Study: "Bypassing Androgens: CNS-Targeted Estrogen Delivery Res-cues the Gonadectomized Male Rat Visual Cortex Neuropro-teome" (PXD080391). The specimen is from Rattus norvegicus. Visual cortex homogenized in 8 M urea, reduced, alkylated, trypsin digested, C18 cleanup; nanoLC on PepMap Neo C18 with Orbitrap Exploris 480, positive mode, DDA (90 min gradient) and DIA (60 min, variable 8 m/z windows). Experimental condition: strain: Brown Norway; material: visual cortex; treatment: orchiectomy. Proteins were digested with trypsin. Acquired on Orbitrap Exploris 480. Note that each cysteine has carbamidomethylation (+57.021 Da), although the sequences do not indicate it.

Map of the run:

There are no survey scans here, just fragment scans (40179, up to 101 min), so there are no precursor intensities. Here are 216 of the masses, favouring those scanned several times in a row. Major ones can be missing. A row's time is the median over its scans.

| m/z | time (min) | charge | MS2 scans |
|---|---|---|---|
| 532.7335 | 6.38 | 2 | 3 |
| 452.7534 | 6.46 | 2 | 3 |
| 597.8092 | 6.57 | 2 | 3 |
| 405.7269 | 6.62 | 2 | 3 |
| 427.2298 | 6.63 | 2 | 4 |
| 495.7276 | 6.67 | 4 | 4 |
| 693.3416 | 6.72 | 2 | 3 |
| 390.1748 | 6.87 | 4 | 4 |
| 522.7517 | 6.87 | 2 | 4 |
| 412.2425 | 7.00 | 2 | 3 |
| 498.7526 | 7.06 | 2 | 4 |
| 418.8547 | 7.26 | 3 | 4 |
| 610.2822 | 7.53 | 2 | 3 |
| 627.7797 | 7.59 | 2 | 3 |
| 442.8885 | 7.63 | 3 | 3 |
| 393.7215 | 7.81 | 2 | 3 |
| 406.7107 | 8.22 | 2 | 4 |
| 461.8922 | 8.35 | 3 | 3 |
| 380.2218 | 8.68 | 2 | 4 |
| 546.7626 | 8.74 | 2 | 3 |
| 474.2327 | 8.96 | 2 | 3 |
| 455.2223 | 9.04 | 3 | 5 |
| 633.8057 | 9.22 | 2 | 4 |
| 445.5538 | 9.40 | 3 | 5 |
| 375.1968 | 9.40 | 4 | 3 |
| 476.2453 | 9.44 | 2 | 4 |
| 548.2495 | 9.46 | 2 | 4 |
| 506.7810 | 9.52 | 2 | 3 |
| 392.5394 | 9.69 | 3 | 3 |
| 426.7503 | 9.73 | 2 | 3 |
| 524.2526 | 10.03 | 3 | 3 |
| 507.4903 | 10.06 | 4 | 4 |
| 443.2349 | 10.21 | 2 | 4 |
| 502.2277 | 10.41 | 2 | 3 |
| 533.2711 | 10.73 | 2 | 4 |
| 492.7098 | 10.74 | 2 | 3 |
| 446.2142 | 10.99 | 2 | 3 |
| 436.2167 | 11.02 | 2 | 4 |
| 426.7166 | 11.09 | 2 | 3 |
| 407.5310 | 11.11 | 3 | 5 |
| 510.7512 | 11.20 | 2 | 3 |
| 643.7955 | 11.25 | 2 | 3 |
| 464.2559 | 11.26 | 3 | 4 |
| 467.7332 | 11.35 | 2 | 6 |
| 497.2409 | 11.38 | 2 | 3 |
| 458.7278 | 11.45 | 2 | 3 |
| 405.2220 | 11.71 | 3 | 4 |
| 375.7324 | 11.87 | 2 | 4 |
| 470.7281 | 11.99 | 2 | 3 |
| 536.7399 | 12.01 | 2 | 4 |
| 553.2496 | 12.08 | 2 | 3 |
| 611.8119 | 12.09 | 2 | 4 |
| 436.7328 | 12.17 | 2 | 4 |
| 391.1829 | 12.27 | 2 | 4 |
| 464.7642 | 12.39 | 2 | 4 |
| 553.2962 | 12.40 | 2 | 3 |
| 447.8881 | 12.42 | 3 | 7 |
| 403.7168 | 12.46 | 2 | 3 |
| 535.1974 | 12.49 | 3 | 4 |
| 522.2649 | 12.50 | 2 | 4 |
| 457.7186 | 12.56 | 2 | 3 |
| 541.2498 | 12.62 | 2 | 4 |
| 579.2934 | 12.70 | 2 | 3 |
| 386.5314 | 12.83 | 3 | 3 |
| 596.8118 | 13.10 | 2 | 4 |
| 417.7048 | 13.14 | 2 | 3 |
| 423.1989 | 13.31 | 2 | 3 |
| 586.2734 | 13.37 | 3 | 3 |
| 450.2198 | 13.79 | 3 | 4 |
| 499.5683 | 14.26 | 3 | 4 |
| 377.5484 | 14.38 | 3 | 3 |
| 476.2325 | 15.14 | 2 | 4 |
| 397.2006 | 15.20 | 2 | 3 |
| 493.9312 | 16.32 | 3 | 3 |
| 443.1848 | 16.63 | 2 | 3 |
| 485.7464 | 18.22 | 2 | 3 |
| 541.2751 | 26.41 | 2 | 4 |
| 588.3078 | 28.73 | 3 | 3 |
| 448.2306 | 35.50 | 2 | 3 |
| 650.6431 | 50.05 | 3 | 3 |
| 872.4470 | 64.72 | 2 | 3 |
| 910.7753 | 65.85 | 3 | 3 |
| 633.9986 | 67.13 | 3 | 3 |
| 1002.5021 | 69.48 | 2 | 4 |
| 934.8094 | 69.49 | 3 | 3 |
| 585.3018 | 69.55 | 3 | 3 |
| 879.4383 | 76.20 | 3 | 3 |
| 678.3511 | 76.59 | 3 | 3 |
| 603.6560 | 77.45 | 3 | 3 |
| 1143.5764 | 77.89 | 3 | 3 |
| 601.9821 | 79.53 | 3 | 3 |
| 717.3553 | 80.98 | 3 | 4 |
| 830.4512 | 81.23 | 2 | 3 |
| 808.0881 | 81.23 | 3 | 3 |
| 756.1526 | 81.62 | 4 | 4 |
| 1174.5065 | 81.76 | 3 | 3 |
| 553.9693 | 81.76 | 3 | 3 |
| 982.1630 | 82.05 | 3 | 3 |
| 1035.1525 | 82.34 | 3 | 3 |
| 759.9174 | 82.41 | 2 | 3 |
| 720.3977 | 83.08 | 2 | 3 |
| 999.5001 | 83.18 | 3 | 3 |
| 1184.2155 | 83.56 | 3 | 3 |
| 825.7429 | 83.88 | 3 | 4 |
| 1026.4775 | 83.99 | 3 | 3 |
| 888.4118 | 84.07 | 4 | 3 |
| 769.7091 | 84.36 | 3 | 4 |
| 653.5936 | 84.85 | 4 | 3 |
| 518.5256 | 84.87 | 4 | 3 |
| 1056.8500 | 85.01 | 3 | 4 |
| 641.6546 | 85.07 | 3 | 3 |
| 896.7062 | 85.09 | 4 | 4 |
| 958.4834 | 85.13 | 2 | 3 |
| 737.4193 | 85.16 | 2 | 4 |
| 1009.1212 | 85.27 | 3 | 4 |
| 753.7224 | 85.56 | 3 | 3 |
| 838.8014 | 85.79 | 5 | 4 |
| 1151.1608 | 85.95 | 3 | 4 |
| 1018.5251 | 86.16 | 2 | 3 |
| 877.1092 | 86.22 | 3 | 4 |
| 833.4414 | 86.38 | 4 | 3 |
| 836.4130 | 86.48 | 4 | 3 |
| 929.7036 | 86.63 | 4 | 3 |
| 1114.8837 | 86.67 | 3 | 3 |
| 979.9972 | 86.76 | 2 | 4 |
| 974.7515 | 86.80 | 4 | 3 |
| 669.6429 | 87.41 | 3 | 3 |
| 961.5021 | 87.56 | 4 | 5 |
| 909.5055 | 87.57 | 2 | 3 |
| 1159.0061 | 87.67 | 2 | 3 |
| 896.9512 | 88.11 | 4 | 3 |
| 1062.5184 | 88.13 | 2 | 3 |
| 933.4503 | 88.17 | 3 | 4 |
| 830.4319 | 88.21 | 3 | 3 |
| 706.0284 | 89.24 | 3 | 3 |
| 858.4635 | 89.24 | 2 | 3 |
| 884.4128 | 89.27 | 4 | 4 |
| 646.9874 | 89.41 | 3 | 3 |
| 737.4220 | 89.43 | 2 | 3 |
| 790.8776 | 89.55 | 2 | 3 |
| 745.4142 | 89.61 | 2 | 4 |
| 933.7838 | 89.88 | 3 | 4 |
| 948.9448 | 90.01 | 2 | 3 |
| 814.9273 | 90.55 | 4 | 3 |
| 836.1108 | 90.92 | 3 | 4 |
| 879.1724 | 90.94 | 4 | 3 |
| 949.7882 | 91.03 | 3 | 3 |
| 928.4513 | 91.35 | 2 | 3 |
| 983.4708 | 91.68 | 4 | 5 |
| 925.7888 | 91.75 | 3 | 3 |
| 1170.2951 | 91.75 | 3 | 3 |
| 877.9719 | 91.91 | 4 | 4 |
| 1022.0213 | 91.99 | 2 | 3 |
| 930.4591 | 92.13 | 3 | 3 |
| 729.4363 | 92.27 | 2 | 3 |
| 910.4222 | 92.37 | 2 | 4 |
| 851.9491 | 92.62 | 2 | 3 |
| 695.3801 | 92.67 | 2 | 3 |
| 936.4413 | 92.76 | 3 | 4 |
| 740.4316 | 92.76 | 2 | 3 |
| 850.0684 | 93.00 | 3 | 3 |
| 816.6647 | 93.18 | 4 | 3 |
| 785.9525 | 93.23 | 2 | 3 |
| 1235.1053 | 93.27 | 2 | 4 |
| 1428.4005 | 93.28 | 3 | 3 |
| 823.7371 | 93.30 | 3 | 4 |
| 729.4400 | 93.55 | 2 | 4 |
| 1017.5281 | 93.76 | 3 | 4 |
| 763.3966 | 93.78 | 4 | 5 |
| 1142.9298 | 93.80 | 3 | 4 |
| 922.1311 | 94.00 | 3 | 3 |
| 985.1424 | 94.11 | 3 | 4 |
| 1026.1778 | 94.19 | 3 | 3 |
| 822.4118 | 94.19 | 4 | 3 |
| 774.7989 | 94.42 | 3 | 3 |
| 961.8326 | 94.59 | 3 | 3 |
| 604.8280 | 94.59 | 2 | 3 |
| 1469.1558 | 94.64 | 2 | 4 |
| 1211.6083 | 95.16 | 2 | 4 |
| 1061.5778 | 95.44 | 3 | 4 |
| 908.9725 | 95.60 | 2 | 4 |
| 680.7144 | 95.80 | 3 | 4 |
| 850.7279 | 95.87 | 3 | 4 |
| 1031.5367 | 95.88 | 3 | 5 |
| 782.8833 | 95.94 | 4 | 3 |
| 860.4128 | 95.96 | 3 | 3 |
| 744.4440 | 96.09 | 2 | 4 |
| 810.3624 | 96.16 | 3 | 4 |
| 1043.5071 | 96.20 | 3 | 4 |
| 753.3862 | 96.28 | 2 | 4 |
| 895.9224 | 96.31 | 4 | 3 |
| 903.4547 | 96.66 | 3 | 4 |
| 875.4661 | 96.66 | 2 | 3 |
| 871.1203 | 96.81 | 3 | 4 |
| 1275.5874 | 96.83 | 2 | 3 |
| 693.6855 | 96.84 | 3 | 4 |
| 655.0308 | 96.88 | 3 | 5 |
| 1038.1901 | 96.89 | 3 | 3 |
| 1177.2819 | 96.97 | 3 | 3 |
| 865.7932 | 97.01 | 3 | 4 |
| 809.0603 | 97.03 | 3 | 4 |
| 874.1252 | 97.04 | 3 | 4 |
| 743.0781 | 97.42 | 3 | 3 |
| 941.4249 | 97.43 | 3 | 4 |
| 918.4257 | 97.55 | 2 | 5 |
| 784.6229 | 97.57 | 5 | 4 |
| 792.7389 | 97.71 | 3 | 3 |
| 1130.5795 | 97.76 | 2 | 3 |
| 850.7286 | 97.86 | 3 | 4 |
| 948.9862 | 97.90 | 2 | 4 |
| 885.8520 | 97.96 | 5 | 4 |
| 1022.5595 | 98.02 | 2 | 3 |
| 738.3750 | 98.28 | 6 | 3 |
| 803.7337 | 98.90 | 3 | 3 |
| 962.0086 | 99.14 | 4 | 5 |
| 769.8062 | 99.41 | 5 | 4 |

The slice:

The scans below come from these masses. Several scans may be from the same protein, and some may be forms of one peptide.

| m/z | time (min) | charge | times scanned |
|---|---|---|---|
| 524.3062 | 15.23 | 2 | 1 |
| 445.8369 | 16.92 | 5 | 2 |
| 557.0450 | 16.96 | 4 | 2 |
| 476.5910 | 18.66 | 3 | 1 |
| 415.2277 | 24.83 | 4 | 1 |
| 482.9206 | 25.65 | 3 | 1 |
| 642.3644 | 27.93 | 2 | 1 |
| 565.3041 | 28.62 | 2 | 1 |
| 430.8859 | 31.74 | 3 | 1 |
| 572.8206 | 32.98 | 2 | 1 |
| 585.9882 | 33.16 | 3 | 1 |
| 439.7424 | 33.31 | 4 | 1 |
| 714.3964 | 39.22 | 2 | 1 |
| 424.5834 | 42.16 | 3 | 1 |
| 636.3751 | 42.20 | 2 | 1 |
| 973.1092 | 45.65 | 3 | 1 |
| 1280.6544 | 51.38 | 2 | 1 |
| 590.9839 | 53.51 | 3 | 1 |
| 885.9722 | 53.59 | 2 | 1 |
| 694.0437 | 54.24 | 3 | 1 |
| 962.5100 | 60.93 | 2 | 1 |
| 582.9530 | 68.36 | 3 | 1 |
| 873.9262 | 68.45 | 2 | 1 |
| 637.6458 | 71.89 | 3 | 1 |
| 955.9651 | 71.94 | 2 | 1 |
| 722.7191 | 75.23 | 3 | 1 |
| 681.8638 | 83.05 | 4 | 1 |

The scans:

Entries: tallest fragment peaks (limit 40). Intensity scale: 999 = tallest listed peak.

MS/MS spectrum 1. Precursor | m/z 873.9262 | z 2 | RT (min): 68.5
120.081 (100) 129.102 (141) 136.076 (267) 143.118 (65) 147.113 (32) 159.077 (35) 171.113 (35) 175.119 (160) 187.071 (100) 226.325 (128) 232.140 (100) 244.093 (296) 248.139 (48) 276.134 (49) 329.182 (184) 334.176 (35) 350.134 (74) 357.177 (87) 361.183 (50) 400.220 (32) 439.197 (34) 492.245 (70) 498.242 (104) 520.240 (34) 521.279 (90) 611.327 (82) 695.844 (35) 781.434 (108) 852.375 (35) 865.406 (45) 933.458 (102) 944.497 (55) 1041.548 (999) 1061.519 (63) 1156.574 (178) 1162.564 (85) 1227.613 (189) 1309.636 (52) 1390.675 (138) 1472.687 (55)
Putative peptide: GEGLYADPYGLLHEGR
Match confidence: 0.99
Protein: SRC kinase signaling inhibitor 1 (Srcin1, Q9QXY2)
Explained peaks:
y1+ 175.119
y2+ 232.140
y3+ 361.183
y4+ 498.242
y5+ 611.327
y7+ 781.434
y8+ 944.497
y9+ 1041.548
y9++ 521.279
y10+ 1156.574
y11+ 1227.613
y12+ 1390.675
y12++ 695.844
b2+ 187.071
b3+ 244.093
b4+ 357.177
b5+ 520.240
a2+ 159.077
a4+ 329.182
a5+ 492.245
precursor-NH3++ 865.406
int(GL-CO) 143.118
int(GL) 171.113
int(GLY) 334.176
int(YAD) 350.134
imm. Y 136.076

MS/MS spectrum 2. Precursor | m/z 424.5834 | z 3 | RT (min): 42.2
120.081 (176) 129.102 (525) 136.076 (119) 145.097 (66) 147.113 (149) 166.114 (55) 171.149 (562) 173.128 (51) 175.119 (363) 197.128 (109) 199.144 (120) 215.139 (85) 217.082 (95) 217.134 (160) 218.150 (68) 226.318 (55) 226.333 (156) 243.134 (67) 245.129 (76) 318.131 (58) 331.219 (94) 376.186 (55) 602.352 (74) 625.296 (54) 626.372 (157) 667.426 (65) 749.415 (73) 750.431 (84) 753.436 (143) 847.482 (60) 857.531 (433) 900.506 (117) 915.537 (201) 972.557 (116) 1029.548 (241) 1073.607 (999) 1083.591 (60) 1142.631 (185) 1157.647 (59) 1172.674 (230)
Putative peptide: VVTDTLAQIRR
Match confidence: 0.90
Protein: SRC kinase signaling inhibitor 1 (Srcin1, Q9QXY2)
Explained peaks:
y1+ 175.119
y2+ 331.219
y2++ 166.114
y7+ 857.531
y8+ 972.557
y9+ 1073.607
y10+ 1172.674
b2+ 199.144
y5-NH3+ 626.372
a2+ 171.149
int(TL-H2O) 197.128
int(TL) 215.139
int(TD) 217.082
int(TDT) 318.131
Likely also present: KIEFPLPDRR [z=3] - y6+ 753.436, y7+ 900.506, y8+ 1029.548, y9+ 1142.631

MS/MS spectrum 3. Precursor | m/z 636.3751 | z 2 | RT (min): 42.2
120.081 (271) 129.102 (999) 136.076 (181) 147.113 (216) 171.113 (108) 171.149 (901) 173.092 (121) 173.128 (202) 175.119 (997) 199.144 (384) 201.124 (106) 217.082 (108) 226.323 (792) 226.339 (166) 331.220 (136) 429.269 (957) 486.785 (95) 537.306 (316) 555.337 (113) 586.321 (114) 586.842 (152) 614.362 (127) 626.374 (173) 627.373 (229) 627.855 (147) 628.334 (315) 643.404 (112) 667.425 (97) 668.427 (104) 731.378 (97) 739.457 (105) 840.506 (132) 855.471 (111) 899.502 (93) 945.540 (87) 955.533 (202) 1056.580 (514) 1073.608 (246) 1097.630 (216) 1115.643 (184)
Same neutral mass as scan 2, at another charge and at about the same time. Recurring here: scan 2's b2+, y1+, y2+ and y9+.
Putative peptide: VVTDTLAQIRR
Match confidence: 0.99
Protein: SRC kinase signaling inhibitor 1 (Srcin1, Q9QXY2)
Explained peaks:
y1+ 175.119
y2+ 331.220
y5+ 643.404
y7++ 429.269
y8++ 486.785
y9+ 1073.608
y9++ 537.306
y10++ 586.842
b2+ 199.144
b10+ 1097.630
y4-NH3+ 555.337
y5-NH3+ 626.374
y6-NH3+ 739.457
y7-NH3+ 840.506
y8-NH3+ 955.533
y9-NH3+ 1056.580
a2+ 171.149
precursor-H2O++ 627.373
int(VT-CO) 173.128
int(VT) 201.124
int(TD) 217.082

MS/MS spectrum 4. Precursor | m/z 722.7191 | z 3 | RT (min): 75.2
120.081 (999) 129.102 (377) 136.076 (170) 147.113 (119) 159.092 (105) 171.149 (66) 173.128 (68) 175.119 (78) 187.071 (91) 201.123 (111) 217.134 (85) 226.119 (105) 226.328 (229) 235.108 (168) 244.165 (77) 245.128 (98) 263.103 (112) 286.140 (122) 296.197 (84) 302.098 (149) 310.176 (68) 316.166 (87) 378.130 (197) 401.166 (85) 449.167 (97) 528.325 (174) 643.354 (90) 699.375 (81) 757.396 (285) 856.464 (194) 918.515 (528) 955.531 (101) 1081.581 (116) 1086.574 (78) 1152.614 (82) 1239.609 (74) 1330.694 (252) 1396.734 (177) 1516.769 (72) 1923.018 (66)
Putative peptide: LSLAAAAGDPFAYPGAGGLYKR
Match confidence: 0.90
Protein: SRC kinase signaling inhibitor 1 (Srcin1, Q9QXY2)
Explained peaks:
y1+ 175.119
y9+ 918.515
y10+ 1081.581
y11+ 1152.614
y13+ 1396.734
b2+ 201.123
b3-H2O+ 296.197
a2+ 173.128
int(PGA) 226.119
int(PFA) 316.166
imm. F 120.081
imm. Y 136.076

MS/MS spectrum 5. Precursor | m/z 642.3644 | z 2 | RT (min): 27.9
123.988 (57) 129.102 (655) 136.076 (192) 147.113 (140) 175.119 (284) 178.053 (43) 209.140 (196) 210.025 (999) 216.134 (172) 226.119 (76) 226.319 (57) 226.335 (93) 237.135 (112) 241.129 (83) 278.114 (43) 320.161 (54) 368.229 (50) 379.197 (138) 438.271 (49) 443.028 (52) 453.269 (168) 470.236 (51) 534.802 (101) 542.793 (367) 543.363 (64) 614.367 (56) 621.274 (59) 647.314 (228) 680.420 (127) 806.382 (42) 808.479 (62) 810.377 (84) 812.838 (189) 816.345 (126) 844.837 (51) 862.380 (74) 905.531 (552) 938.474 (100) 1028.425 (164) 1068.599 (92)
Putative peptide: SKYPQHALALR
Match confidence: 0.99
Protein: SRC kinase signaling inhibitor 1 (Srcin1, Q9QXY2)
Explained peaks:
y1+ 175.119
y5+ 543.363
y6+ 680.420
y7+ 808.479
y8+ 905.531
y8++ 453.269
y9+ 1068.599
y9++ 534.802
b2+ 216.134
b3+ 379.197
imm. Y 136.076

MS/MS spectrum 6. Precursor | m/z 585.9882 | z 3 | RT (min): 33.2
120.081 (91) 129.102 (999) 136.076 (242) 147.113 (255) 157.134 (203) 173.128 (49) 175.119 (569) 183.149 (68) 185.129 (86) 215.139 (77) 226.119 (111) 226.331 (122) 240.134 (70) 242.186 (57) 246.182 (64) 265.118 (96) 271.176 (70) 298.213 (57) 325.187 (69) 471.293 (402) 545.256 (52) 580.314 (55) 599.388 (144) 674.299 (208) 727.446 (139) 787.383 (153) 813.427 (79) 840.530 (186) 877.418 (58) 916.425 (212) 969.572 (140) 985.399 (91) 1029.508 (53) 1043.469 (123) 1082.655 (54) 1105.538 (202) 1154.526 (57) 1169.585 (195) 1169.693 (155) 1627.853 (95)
Putative peptide: KAESEELEIQKPQVK
Match confidence: 0.99
Protein: SRC kinase signaling inhibitor 1 (Srcin1, Q9QXY2)
Explained peaks:
y1+ 147.113
y2+ 246.182
y4+ 471.293
y5+ 599.388
y6+ 727.446
y7+ 840.530
y8+ 969.572
y9+ 1082.655
y14+ 1627.853
b5+ 545.256
b6+ 674.299
b7+ 787.383
b8+ 916.425
b9+ 1029.508
y1-H2O+ 129.102
precursor-NH3+++ 580.314
int(PQV) 325.187

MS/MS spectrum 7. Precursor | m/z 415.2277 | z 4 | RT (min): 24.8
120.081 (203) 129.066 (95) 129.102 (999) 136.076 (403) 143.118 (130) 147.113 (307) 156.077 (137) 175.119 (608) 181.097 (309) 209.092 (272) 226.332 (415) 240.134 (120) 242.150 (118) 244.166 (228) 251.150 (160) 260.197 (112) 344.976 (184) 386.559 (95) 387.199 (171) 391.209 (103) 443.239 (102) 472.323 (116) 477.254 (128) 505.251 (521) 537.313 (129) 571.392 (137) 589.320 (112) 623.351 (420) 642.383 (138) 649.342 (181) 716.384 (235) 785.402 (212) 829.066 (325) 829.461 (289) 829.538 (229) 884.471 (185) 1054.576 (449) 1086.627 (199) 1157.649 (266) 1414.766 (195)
Putative peptide: RFSNVGLVHTSERR
Match confidence: 0.90
Protein: SRC kinase signaling inhibitor 1 (Srcin1, Q9QXY2)
Explained peaks:
y1+ 175.119
y6+ 785.402
y7+ 884.471
y9+ 1054.576
b3+ 391.209
b4+ 505.251
y3-NH3+ 443.239
a4+ 477.254
imm. F 120.081

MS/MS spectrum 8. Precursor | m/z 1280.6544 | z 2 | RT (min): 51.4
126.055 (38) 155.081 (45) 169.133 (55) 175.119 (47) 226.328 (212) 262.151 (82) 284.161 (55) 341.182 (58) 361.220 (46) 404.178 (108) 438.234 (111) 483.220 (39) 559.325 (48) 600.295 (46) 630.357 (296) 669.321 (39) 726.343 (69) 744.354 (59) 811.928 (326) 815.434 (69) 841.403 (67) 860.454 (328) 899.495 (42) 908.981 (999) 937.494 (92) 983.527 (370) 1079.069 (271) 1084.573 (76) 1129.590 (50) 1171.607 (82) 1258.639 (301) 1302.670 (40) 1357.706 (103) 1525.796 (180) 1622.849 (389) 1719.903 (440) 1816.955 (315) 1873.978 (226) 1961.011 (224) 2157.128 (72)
Putative peptide: SSGATPVSGPPPPAVSSTPAGQPTAVSR
Match confidence: 0.99
Protein: SRC kinase signaling inhibitor 1 (Srcin1, Q9QXY2)
Explained peaks:
y1+ 175.119
y2+ 262.151
y3+ 361.220
y6+ 630.357
y8+ 815.434
y10+ 983.527
y11+ 1084.573
y12+ 1171.607
y13+ 1258.639
y14+ 1357.706
y16+ 1525.796
y17+ 1622.849
y17++ 811.928
y18+ 1719.903
y18++ 860.454
y19+ 1816.955
y19++ 908.981
y20+ 1873.978
y20++ 937.494
y21+ 1961.011
y23+ 2157.128
y23++ 1079.069
y24++ 1129.590
b5+ 404.178
b7+ 600.295
b9+ 744.354
b10+ 841.403
b15+ 1302.670
b6-H2O+ 483.220
b8-H2O+ 669.321
b9-H2O+ 726.343
int(GP) 155.081
int(PVS) 284.161
int(PVSG) 341.182
int(PVSGP) 438.234
int(PPPPAV) 559.325

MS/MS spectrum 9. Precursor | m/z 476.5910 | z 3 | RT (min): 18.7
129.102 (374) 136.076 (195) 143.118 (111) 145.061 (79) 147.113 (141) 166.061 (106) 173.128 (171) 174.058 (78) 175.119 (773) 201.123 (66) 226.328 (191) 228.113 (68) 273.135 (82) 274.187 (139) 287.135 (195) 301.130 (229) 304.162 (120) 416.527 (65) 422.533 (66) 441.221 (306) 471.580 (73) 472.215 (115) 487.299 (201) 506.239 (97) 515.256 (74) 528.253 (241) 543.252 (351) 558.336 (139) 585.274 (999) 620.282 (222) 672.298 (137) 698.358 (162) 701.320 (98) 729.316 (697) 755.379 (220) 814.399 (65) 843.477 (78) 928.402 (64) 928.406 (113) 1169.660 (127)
Putative peptide: SGNPTKGLDAPSKR
Match confidence: 0.90
Protein: SRC kinase signaling inhibitor 1 (Srcin1, Q9QXY2)
Explained peaks:
y1+ 175.119
y4+ 487.299
y5+ 558.336
y11+ 1169.660
b2+ 145.061

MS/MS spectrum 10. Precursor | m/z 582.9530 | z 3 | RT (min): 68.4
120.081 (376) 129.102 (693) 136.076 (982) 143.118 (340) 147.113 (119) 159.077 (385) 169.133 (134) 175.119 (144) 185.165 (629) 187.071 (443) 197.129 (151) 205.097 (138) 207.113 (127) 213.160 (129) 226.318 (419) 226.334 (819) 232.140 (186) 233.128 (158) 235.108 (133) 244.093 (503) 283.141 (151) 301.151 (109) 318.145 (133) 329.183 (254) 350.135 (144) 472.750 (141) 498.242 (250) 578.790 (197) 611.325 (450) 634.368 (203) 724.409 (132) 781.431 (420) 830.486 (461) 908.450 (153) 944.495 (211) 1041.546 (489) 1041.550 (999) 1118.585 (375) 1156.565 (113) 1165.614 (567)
The same neutral mass as scan 1, in a different charge state and at about the same time. Recurring here: that scan's y1+, y2+, y4+, y5+, y7+, y8+, y9+ and y10+.
Putative peptide: GEGLYADPYGLLHEGR
Match confidence: 0.99
Protein: SRC kinase signaling inhibitor 1 (Srcin1, Q9QXY2)
Explained peaks:
y1+ 175.119
y2+ 232.140
y4+ 498.242
y5+ 611.325
y6+ 724.409
y7+ 781.431
y8+ 944.495
y8++ 472.750
y9+ 1041.546
y10+ 1156.565
y10++ 578.790
b2+ 187.071
b3+ 244.093
a2+ 159.077
int(PYG) 318.145
int(YAD) 350.135
imm. Y 136.076

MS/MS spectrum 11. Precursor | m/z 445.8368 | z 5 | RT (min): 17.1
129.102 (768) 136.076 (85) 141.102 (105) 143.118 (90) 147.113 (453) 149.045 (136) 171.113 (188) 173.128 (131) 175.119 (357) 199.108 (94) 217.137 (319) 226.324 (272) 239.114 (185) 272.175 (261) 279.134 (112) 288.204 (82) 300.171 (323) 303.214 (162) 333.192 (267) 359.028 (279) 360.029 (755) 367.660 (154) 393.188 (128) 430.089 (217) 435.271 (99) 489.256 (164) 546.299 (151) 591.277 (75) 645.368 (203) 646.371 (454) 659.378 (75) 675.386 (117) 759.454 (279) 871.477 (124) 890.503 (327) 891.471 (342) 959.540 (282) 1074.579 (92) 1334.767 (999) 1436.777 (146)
Putative peptide: THPGPTPTPDHKPPKAPHGQK
Match confidence: 0.90
Protein: SRC kinase signaling inhibitor 1 (Srcin1, Q9QXY2)
Explained peaks:
y1+ 147.113
y9+ 959.540
y13+ 1436.777
b2+ 239.114
b4+ 393.188
y1-H2O+ 129.102

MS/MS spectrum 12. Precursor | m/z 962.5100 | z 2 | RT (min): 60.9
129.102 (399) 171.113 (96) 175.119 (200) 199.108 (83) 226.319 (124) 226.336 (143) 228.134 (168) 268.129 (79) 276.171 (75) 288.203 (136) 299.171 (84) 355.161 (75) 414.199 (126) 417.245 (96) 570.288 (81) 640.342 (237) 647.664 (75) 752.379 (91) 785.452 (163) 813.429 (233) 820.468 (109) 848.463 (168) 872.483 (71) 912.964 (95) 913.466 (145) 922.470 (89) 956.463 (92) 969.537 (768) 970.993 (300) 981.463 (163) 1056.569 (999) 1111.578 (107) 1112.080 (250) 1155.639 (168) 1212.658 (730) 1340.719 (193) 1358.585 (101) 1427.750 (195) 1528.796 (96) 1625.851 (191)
Putative peptide: LGGAPTSQGVSPSPSAILER
Match confidence: 0.99
Protein: SRC kinase signaling inhibitor 1 (Srcin1, Q9QXY2)
Explained peaks:
y1+ 175.119
y3+ 417.245
y7+ 785.452
y8+ 872.483
y9+ 969.537
y10+ 1056.569
y11+ 1155.639
y12+ 1212.658
y13+ 1340.719
y14+ 1427.750
y15+ 1528.796
y16+ 1625.851
y16++ 813.429
b2+ 171.113
b3+ 228.134
b4+ 299.171
int(PT) 199.108
int(PTSQ) 414.199
int(PTSQGV) 570.288

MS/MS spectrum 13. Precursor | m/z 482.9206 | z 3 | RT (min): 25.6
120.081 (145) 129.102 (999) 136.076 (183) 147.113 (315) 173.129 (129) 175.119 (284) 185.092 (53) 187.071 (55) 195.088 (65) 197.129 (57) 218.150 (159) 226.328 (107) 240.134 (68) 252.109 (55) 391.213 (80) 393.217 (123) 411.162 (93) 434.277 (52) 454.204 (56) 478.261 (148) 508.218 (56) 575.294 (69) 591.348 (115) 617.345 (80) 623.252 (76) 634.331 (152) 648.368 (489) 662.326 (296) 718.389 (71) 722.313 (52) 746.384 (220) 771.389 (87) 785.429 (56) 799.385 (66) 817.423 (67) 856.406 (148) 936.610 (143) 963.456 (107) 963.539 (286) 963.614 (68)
Putative peptide: RSFPSSHGLTTTR
Match confidence: 0.99
Protein: SRC kinase signaling inhibitor 1 (Srcin1, Q9QXY2)
Explained peaks:
y1+ 175.119
y4+ 478.261
y5+ 591.348
y6+ 648.368
y7+ 785.429
y7++ 393.217
b3+ 391.213
b5+ 575.294
b6+ 662.326
b7+ 799.385
b8+ 856.406
a6+ 634.331
a7+ 771.389
imm. F 120.081

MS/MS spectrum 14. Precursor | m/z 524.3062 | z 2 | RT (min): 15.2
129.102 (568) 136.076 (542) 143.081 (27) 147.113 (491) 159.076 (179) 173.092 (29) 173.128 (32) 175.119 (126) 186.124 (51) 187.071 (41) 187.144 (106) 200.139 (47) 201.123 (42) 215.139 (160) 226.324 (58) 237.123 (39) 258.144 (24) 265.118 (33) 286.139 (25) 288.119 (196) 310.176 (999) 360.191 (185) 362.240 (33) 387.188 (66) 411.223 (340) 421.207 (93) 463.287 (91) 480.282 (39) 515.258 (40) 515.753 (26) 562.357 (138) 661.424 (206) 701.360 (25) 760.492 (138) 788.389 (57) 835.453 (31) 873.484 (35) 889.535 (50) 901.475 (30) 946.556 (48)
Putative peptide: TGEVVVTSKK
Match confidence: 0.99
Protein: SRC kinase signaling inhibitor 1 (Srcin1, Q9QXY2)
Explained peaks:
y1+ 147.113
y3+ 362.240
y4+ 463.287
y5+ 562.357
y6+ 661.424
y7+ 760.492
y8+ 889.535
y9+ 946.556
b2+ 159.076
b3+ 288.119
b4+ 387.188
y1-H2O+ 129.102
int(GEV) 286.139

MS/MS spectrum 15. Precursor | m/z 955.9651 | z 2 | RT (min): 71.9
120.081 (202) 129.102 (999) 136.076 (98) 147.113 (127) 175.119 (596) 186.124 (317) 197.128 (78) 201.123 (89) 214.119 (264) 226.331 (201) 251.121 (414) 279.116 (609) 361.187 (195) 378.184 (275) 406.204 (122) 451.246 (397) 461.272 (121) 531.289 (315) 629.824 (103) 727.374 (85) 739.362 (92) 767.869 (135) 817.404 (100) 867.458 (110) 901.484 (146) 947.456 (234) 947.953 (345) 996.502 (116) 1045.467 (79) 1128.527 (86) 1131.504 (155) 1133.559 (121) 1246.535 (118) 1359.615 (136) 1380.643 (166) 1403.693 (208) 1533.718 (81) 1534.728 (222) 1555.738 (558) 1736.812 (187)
Putative peptide: NVFYELEDVRDIQDR
Match confidence: 0.90
Protein: SRC kinase signaling inhibitor 1 (Srcin1, Q9QXY2)
Explained peaks:
y1+ 175.119
y4+ 531.289
y7+ 901.484
y7++ 451.246
y10++ 629.824
b2+ 214.119
b3+ 361.187
b11+ 1380.643
b14+ 1736.812
y9-NH3+ 1128.527
y12-NH3+ 1533.718
a2+ 186.124
precursor-NH3++ 947.456
imm. F 120.081
imm. Y 136.076
precursor-NH3++ isotope 947.953

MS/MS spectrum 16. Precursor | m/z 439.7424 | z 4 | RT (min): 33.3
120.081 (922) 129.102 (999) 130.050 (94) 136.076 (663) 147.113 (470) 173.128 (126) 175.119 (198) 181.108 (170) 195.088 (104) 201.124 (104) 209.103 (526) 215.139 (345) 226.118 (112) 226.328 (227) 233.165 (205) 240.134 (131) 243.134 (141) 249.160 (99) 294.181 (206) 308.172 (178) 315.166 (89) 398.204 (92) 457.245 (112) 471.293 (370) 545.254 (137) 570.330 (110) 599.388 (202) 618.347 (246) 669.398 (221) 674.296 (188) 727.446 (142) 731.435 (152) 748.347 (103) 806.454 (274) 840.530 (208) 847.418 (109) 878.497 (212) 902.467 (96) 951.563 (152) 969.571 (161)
Same neutral mass as scan 6, at another charge and at about the same time. The peaks in common include that scan's b5+, b6+, y1+, y4+, y5+, y6+, y7+ and y8+.
Putative peptide: KAESEELEIQKPQVK
Match confidence: 0.99
Protein: SRC kinase signaling inhibitor 1 (Srcin1, Q9QXY2)
Explained peaks:
y1+ 147.113
y4+ 471.293
y5+ 599.388
y6+ 727.446
y7+ 840.530
y8+ 969.571
b5+ 545.254
b6+ 674.296
y1-H2O+ 129.102
y8-H2O+ 951.563
b4-H2O+ 398.204

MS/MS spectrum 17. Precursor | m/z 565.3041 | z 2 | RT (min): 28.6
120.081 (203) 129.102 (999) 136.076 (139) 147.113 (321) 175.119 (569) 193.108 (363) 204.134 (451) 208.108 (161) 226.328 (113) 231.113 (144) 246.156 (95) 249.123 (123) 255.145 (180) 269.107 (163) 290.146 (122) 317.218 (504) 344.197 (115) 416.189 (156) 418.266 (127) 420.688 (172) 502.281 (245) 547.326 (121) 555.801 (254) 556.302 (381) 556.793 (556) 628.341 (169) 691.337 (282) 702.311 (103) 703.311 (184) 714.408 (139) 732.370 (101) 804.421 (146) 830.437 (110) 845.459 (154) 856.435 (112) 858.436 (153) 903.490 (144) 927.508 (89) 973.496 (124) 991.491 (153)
Putative peptide: RGSDELTVPR
Match confidence: 0.90
Protein: SRC kinase signaling inhibitor 1 (Srcin1, Q9QXY2)
Explained peaks:
y1+ 175.119
y6+ 714.408
y9+ 973.496
b4+ 416.189
b8+ 858.436
y2-NH3+ 255.145
a8+ 830.437
precursor-NH3++ 556.793

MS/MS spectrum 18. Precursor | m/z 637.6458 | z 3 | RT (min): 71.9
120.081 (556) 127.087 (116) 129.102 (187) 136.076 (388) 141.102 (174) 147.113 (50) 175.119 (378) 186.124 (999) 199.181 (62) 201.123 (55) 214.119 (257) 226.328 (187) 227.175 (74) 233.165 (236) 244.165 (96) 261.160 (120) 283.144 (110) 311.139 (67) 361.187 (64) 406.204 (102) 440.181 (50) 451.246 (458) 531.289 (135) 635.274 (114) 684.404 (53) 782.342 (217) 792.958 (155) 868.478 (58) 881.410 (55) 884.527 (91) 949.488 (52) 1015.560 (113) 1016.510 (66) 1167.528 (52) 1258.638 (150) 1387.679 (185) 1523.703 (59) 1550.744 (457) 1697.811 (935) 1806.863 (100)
The same neutral mass as scan 15, in a different charge state and at about the same time. The peaks in common include that scan's b2+, b3+, y1+, y4+ and y7++.
Putative peptide: NVFYELEDVRDIQDR
Match confidence: 0.99
Protein: SRC kinase signaling inhibitor 1 (Srcin1, Q9QXY2)
Explained peaks:
y1+ 175.119
y4+ 531.289
y7++ 451.246
y8+ 1016.510
y10+ 1258.638
y11+ 1387.679
y12+ 1550.744
y13+ 1697.811
b2+ 214.119
b3+ 361.187
a2+ 186.124
int(FY-CO) 283.144
int(FY) 311.139
int(FYE) 440.181
imm. F 120.081
imm. Y 136.076

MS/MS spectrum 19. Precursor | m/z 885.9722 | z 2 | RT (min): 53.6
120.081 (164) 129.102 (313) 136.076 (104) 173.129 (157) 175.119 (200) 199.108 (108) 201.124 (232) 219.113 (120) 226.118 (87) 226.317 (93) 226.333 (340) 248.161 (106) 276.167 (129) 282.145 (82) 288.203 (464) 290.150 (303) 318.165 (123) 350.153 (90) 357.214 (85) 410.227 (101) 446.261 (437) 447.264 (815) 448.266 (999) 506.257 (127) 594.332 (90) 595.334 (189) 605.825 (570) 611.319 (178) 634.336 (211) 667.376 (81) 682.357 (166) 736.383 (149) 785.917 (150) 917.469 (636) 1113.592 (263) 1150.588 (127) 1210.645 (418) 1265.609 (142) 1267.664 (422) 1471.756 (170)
Putative peptide: SLVGFGPPVPAKDTETR
Match confidence: 0.99
Protein: SRC kinase signaling inhibitor 1 (Srcin1, Q9QXY2)
Explained peaks:
y1+ 175.119
y2+ 276.167
y4+ 506.257
y8+ 917.469
y10+ 1113.592
y11+ 1210.645
y11++ 605.825
y12+ 1267.664
y12++ 634.336
y14+ 1471.756
y14++ 736.383
y15++ 785.917
b2+ 201.124
b4+ 357.214
a2+ 173.129
imm. F 120.081

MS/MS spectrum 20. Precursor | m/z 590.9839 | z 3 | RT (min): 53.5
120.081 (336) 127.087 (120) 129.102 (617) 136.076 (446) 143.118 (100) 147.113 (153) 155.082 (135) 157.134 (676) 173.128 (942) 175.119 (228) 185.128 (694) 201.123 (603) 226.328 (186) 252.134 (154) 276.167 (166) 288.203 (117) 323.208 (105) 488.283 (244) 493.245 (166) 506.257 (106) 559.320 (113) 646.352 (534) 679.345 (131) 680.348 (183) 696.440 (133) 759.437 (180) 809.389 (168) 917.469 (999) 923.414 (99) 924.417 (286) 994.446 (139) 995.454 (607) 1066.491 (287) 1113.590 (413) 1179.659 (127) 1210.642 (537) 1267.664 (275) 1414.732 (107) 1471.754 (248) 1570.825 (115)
Same neutral mass as scan 19, in a different charge state and at about the same time. Shared peaks include scan 19's y1+, y2+, y4+, y8+, y10+, y11+, y12+ and y14+.
Putative peptide: SLVGFGPPVPAKDTETR
Match confidence: 0.99
Protein: SRC kinase signaling inhibitor 1 (Srcin1, Q9QXY2)
Explained peaks:
y1+ 175.119
y2+ 276.167
y4+ 506.257
y8+ 917.469
y10+ 1113.590
y11+ 1210.642
y12+ 1267.664
y13+ 1414.732
y14+ 1471.754
y15+ 1570.825
b2+ 201.123
a2+ 173.128
int(GP-CO) 127.087
int(GP) 155.082
int(GPP) 252.134
imm. F 120.081

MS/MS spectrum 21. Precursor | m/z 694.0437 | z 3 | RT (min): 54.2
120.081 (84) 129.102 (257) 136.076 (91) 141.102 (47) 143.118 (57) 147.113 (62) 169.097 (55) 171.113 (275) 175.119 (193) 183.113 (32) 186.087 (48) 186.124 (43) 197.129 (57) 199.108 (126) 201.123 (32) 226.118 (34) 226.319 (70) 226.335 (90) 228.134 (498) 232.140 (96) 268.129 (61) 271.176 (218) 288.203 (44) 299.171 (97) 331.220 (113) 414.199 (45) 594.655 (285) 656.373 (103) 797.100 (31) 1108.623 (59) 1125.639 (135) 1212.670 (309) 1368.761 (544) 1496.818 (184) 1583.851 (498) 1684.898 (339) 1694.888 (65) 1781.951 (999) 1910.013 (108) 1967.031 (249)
Against scan 12, the neutral mass is about 156.10 Da heavier. Recurring here: scan 12's b2+, b3+, b4+ and y1+. Moved by the same mass: that scan's y9+ to 1125.639 (y10+ here), y10+ to 1212.670 (y11+ here), y12+ to 1368.761 (y13+ here), y13+ to 1496.818 (y14+ here), y14+ to 1583.851 (y15+ here).
Putative peptide: LGGAPTSQGVSPSPSAILERR
Match confidence: 0.99
Protein: SRC kinase signaling inhibitor 1 (Srcin1, Q9QXY2)
Explained peaks:
y1+ 175.119
y2+ 331.220
y10+ 1125.639
y11+ 1212.670
y12++ 656.373
y13+ 1368.761
y14+ 1496.818
y15+ 1583.851
y16+ 1684.898
y17+ 1781.951
y19+ 1910.013
y20+ 1967.031
b2+ 171.113
b3+ 228.134
b4+ 299.171
a2+ 143.118
a4+ 271.176
int(AP-CO) 141.102
int(AP) 169.097
int(QG) 186.087
int(PT) 199.108
int(GAP) 226.118
int(PTSQ) 414.199

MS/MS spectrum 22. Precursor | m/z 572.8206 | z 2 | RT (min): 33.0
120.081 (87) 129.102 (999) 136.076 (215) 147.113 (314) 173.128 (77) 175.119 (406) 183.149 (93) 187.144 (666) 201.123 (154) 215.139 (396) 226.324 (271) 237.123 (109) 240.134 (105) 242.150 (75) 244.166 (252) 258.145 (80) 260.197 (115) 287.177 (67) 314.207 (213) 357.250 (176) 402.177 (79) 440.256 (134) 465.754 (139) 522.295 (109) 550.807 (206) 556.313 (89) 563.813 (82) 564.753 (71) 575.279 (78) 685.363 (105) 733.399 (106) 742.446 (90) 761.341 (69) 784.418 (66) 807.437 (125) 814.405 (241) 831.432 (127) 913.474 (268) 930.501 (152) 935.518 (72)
Putative peptide: TLVEEERLR
Match confidence: 0.99
Protein: SRC kinase signaling inhibitor 1 (Srcin1, Q9QXY2)
Explained peaks:
y1+ 175.119
y4++ 287.177
y6+ 831.432
y7+ 930.501
y7++ 465.754
y8++ 522.295
b2+ 215.139
b3+ 314.207
y5-NH3+ 685.363
y6-NH3+ 814.405
y7-NH3+ 913.474
a2+ 187.144
precursor-H2O++ 563.813

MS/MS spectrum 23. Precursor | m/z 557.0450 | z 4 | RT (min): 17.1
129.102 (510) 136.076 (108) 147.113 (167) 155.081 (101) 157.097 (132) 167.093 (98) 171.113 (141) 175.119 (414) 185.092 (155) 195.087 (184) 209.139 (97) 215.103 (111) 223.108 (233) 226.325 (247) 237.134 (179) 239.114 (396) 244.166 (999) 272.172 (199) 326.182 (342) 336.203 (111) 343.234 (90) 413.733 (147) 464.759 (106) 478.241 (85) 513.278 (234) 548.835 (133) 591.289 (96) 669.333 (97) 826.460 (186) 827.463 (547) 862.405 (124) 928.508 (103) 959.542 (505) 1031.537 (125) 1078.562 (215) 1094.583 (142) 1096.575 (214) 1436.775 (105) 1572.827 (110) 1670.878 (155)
Same neutral mass as scan 11, at another charge and at about the same time. The peaks in common include scan 11's b2+, y1+, y9+ and y13+.
Putative peptide: THPGPTPTPDHKPPKAPHGQK
Match confidence: 0.90
Protein: SRC kinase signaling inhibitor 1 (Srcin1, Q9QXY2)
Explained peaks:
y1+ 147.113
y9+ 959.542
y13+ 1436.775
y14+++ 513.278
b2+ 239.114
b6+ 591.289
y1-H2O+ 129.102

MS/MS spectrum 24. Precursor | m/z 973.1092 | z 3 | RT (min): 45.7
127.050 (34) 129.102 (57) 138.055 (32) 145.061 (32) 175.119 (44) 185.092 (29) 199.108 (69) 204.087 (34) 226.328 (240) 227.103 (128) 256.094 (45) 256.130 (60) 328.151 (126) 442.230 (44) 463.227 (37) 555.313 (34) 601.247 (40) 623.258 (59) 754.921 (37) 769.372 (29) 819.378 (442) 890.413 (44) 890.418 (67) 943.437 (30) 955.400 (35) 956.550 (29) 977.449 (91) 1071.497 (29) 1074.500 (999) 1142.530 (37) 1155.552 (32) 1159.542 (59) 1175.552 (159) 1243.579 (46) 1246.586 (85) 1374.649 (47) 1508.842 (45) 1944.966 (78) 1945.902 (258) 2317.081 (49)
Putative peptide: GSEPETPSEKIEGSN[Deamidated]GAATPSAPVCGSGSR
Match confidence: 0.85
Alternatives: anything else 0.15
Protein: SRC kinase signaling inhibitor 1 (Srcin1, Q9QXY2)
Explained peaks:
y1+ 175.119
y5+ 463.227
y6+ 623.258
y8+ 819.378
y9+ 890.413
y10+ 977.449
y11+ 1074.500
y12+ 1175.552
y13+ 1246.586
y15+ 1374.649
y24+ 2317.081
b2+ 145.061
b6+ 601.247
b11+ 1155.552
b2-H2O+ 127.050
b3-H2O+ 256.094
int(PS) 185.092
int(TP) 199.108
int(EP) 227.103
int(PSA) 256.130
int(PET) 328.151
int(PSEK) 442.230
int(PSEKI) 555.313

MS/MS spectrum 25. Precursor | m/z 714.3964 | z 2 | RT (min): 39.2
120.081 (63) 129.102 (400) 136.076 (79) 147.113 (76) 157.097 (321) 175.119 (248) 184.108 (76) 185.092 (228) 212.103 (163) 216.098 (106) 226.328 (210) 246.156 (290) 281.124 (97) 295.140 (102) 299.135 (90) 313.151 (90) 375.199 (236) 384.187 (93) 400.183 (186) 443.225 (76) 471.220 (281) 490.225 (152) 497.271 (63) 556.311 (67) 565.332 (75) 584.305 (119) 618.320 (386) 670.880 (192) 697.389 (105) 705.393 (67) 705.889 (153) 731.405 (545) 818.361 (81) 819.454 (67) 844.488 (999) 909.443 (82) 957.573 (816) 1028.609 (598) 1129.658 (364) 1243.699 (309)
Putative peptide: SPNTAILIKDEAR
Match confidence: 0.99
Protein: SRC kinase signaling inhibitor 1 (Srcin1, Q9QXY2)
Explained peaks:
y1+ 175.119
y2+ 246.156
y3+ 375.199
y4+ 490.225
y5+ 618.320
y6+ 731.405
y7+ 844.488
y8+ 957.573
y9+ 1028.609
y10+ 1129.658
y10++ 565.332
y11+ 1243.699
y12++ 670.880
b2+ 185.092
b3+ 299.135
b4+ 400.183
b5+ 471.220
b6+ 584.305
b7+ 697.389
b3-H2O+ 281.124
a2+ 157.097
a5+ 443.225
a6+ 556.311
precursor-H2O++ 705.393
precursor-NH3++ 705.889
int(PN-CO) 184.108
int(PN) 212.103
int(NT) 216.098
int(PNT-H2O) 295.140
int(PNT) 313.151
int(PNTA) 384.187
int(PNTAI) 497.271

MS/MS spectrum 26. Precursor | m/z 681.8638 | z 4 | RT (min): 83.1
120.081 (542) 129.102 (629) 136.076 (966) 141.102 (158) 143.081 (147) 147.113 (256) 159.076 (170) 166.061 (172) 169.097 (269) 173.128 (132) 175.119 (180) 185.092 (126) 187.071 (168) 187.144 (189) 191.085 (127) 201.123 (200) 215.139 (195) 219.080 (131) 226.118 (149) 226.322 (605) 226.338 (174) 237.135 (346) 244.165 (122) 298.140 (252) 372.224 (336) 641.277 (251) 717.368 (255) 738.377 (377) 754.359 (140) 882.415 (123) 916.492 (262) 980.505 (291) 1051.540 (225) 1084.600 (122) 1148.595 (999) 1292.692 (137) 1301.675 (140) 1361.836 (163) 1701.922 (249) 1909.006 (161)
Putative peptide: VHITHEVSSLDTLHALIAHMFPQK
Match confidence: 0.90
Protein: SRC kinase signaling inhibitor 1 (Srcin1, Q9QXY2)
Explained peaks:
y1+ 147.113
y3+ 372.224
y9+ 1084.600
y11+ 1292.692
y17+ 1909.006
b2+ 237.135
b6+ 717.368
y1-H2O+ 129.102
imm. F 120.081

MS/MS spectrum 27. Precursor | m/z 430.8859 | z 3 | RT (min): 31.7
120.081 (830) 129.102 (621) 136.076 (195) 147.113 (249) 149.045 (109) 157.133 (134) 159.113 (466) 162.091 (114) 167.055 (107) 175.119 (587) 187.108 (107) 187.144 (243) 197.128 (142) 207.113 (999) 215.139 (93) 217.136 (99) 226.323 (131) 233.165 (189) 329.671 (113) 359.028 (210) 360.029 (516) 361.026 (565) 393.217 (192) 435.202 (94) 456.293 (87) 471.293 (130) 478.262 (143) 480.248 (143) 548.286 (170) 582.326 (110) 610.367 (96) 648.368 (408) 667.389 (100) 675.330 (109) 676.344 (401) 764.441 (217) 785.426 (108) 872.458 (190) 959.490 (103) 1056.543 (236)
Relative to scan 13, this peptide measures about 156.10 Da lighter. Recurring here: scan 13's y1+, y4+, y6+, y7+ and y7++.
Putative peptide: SFPSSHGLTTTR
Match confidence: 0.99
Protein: SRC kinase signaling inhibitor 1 (Srcin1, Q9QXY2)
Explained peaks:
y1+ 175.119
y4+ 478.262
y6+ 648.368
y7+ 785.426
y7++ 393.217
y8+ 872.458
y9+ 959.490
y9++ 480.248
y10+ 1056.543
a2+ 207.113
imm. F 120.081

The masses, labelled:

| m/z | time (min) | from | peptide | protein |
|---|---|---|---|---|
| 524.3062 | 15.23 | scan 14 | TGEVVVTSKK | Srcin1 |
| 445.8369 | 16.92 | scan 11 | THPGPTPTPDHKPPKAPHGQK | Srcin1 |
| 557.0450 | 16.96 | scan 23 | THPGPTPTPDHKPPKAPHGQK | Srcin1 |
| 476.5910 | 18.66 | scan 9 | SGNPTKGLDAPSKR | Srcin1 |
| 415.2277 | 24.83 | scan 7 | RFSNVGLVHTSERR | Srcin1 |
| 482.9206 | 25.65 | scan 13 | RSFPSSHGLTTTR | Srcin1 |
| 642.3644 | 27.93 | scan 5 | SKYPQHALALR | Srcin1 |
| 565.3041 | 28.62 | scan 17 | RGSDELTVPR | Srcin1 |
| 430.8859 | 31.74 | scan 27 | SFPSSHGLTTTR | Srcin1 |
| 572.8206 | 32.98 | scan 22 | TLVEEERLR | Srcin1 |
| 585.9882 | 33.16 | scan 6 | KAESEELEIQKPQVK | Srcin1 |
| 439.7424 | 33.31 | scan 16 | KAESEELEIQKPQVK | Srcin1 |
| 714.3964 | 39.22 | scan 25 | SPNTAILIKDEAR | Srcin1 |
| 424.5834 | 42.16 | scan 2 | VVTDTLAQIRR | Srcin1 |
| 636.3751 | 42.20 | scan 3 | VVTDTLAQIRR | Srcin1 |
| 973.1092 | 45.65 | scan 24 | GSEPETPSEKIEGSN[Deamidated]GAATPSAPVCGSGSR | Srcin1 |
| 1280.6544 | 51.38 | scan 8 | SSGATPVSGPPPPAVSSTPAGQPTAVSR | Srcin1 |
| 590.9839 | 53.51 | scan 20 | SLVGFGPPVPAKDTETR | Srcin1 |
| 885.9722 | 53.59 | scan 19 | SLVGFGPPVPAKDTETR | Srcin1 |
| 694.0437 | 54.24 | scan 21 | LGGAPTSQGVSPSPSAILERR | Srcin1 |
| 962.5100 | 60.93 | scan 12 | LGGAPTSQGVSPSPSAILER | Srcin1 |
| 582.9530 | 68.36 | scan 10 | GEGLYADPYGLLHEGR | Srcin1 |
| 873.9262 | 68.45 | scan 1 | GEGLYADPYGLLHEGR | Srcin1 |
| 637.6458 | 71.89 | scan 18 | NVFYELEDVRDIQDR | Srcin1 |
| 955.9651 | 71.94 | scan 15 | NVFYELEDVRDIQDR | Srcin1 |
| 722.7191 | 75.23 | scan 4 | LSLAAAAGDPFAYPGAGGLYKR | Srcin1 |
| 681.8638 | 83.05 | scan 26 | VHITHEVSSLDTLHALIAHMFPQK | Srcin1 |

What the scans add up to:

- Scans 1, 2, 3, 4, 5, 6, 7, 8, 9, 10, 11, 12, 13, 14, 15, 16, 17, 18, 19, 20, 21, 22, 23, 24, 25, 26 and 27: 21 peptides of SRC kinase signaling inhibitor 1 (Srcin1, Q9QXY2). These scans cover residues 77-90, 123-133, 229-252, 260-287, 387-407, 427-464, 584-600, 624-681, 747-755, 851-861, 921-934, 988-1008, 1019-1028, 1045-1067 and 1074-1088 of its 1197 residues.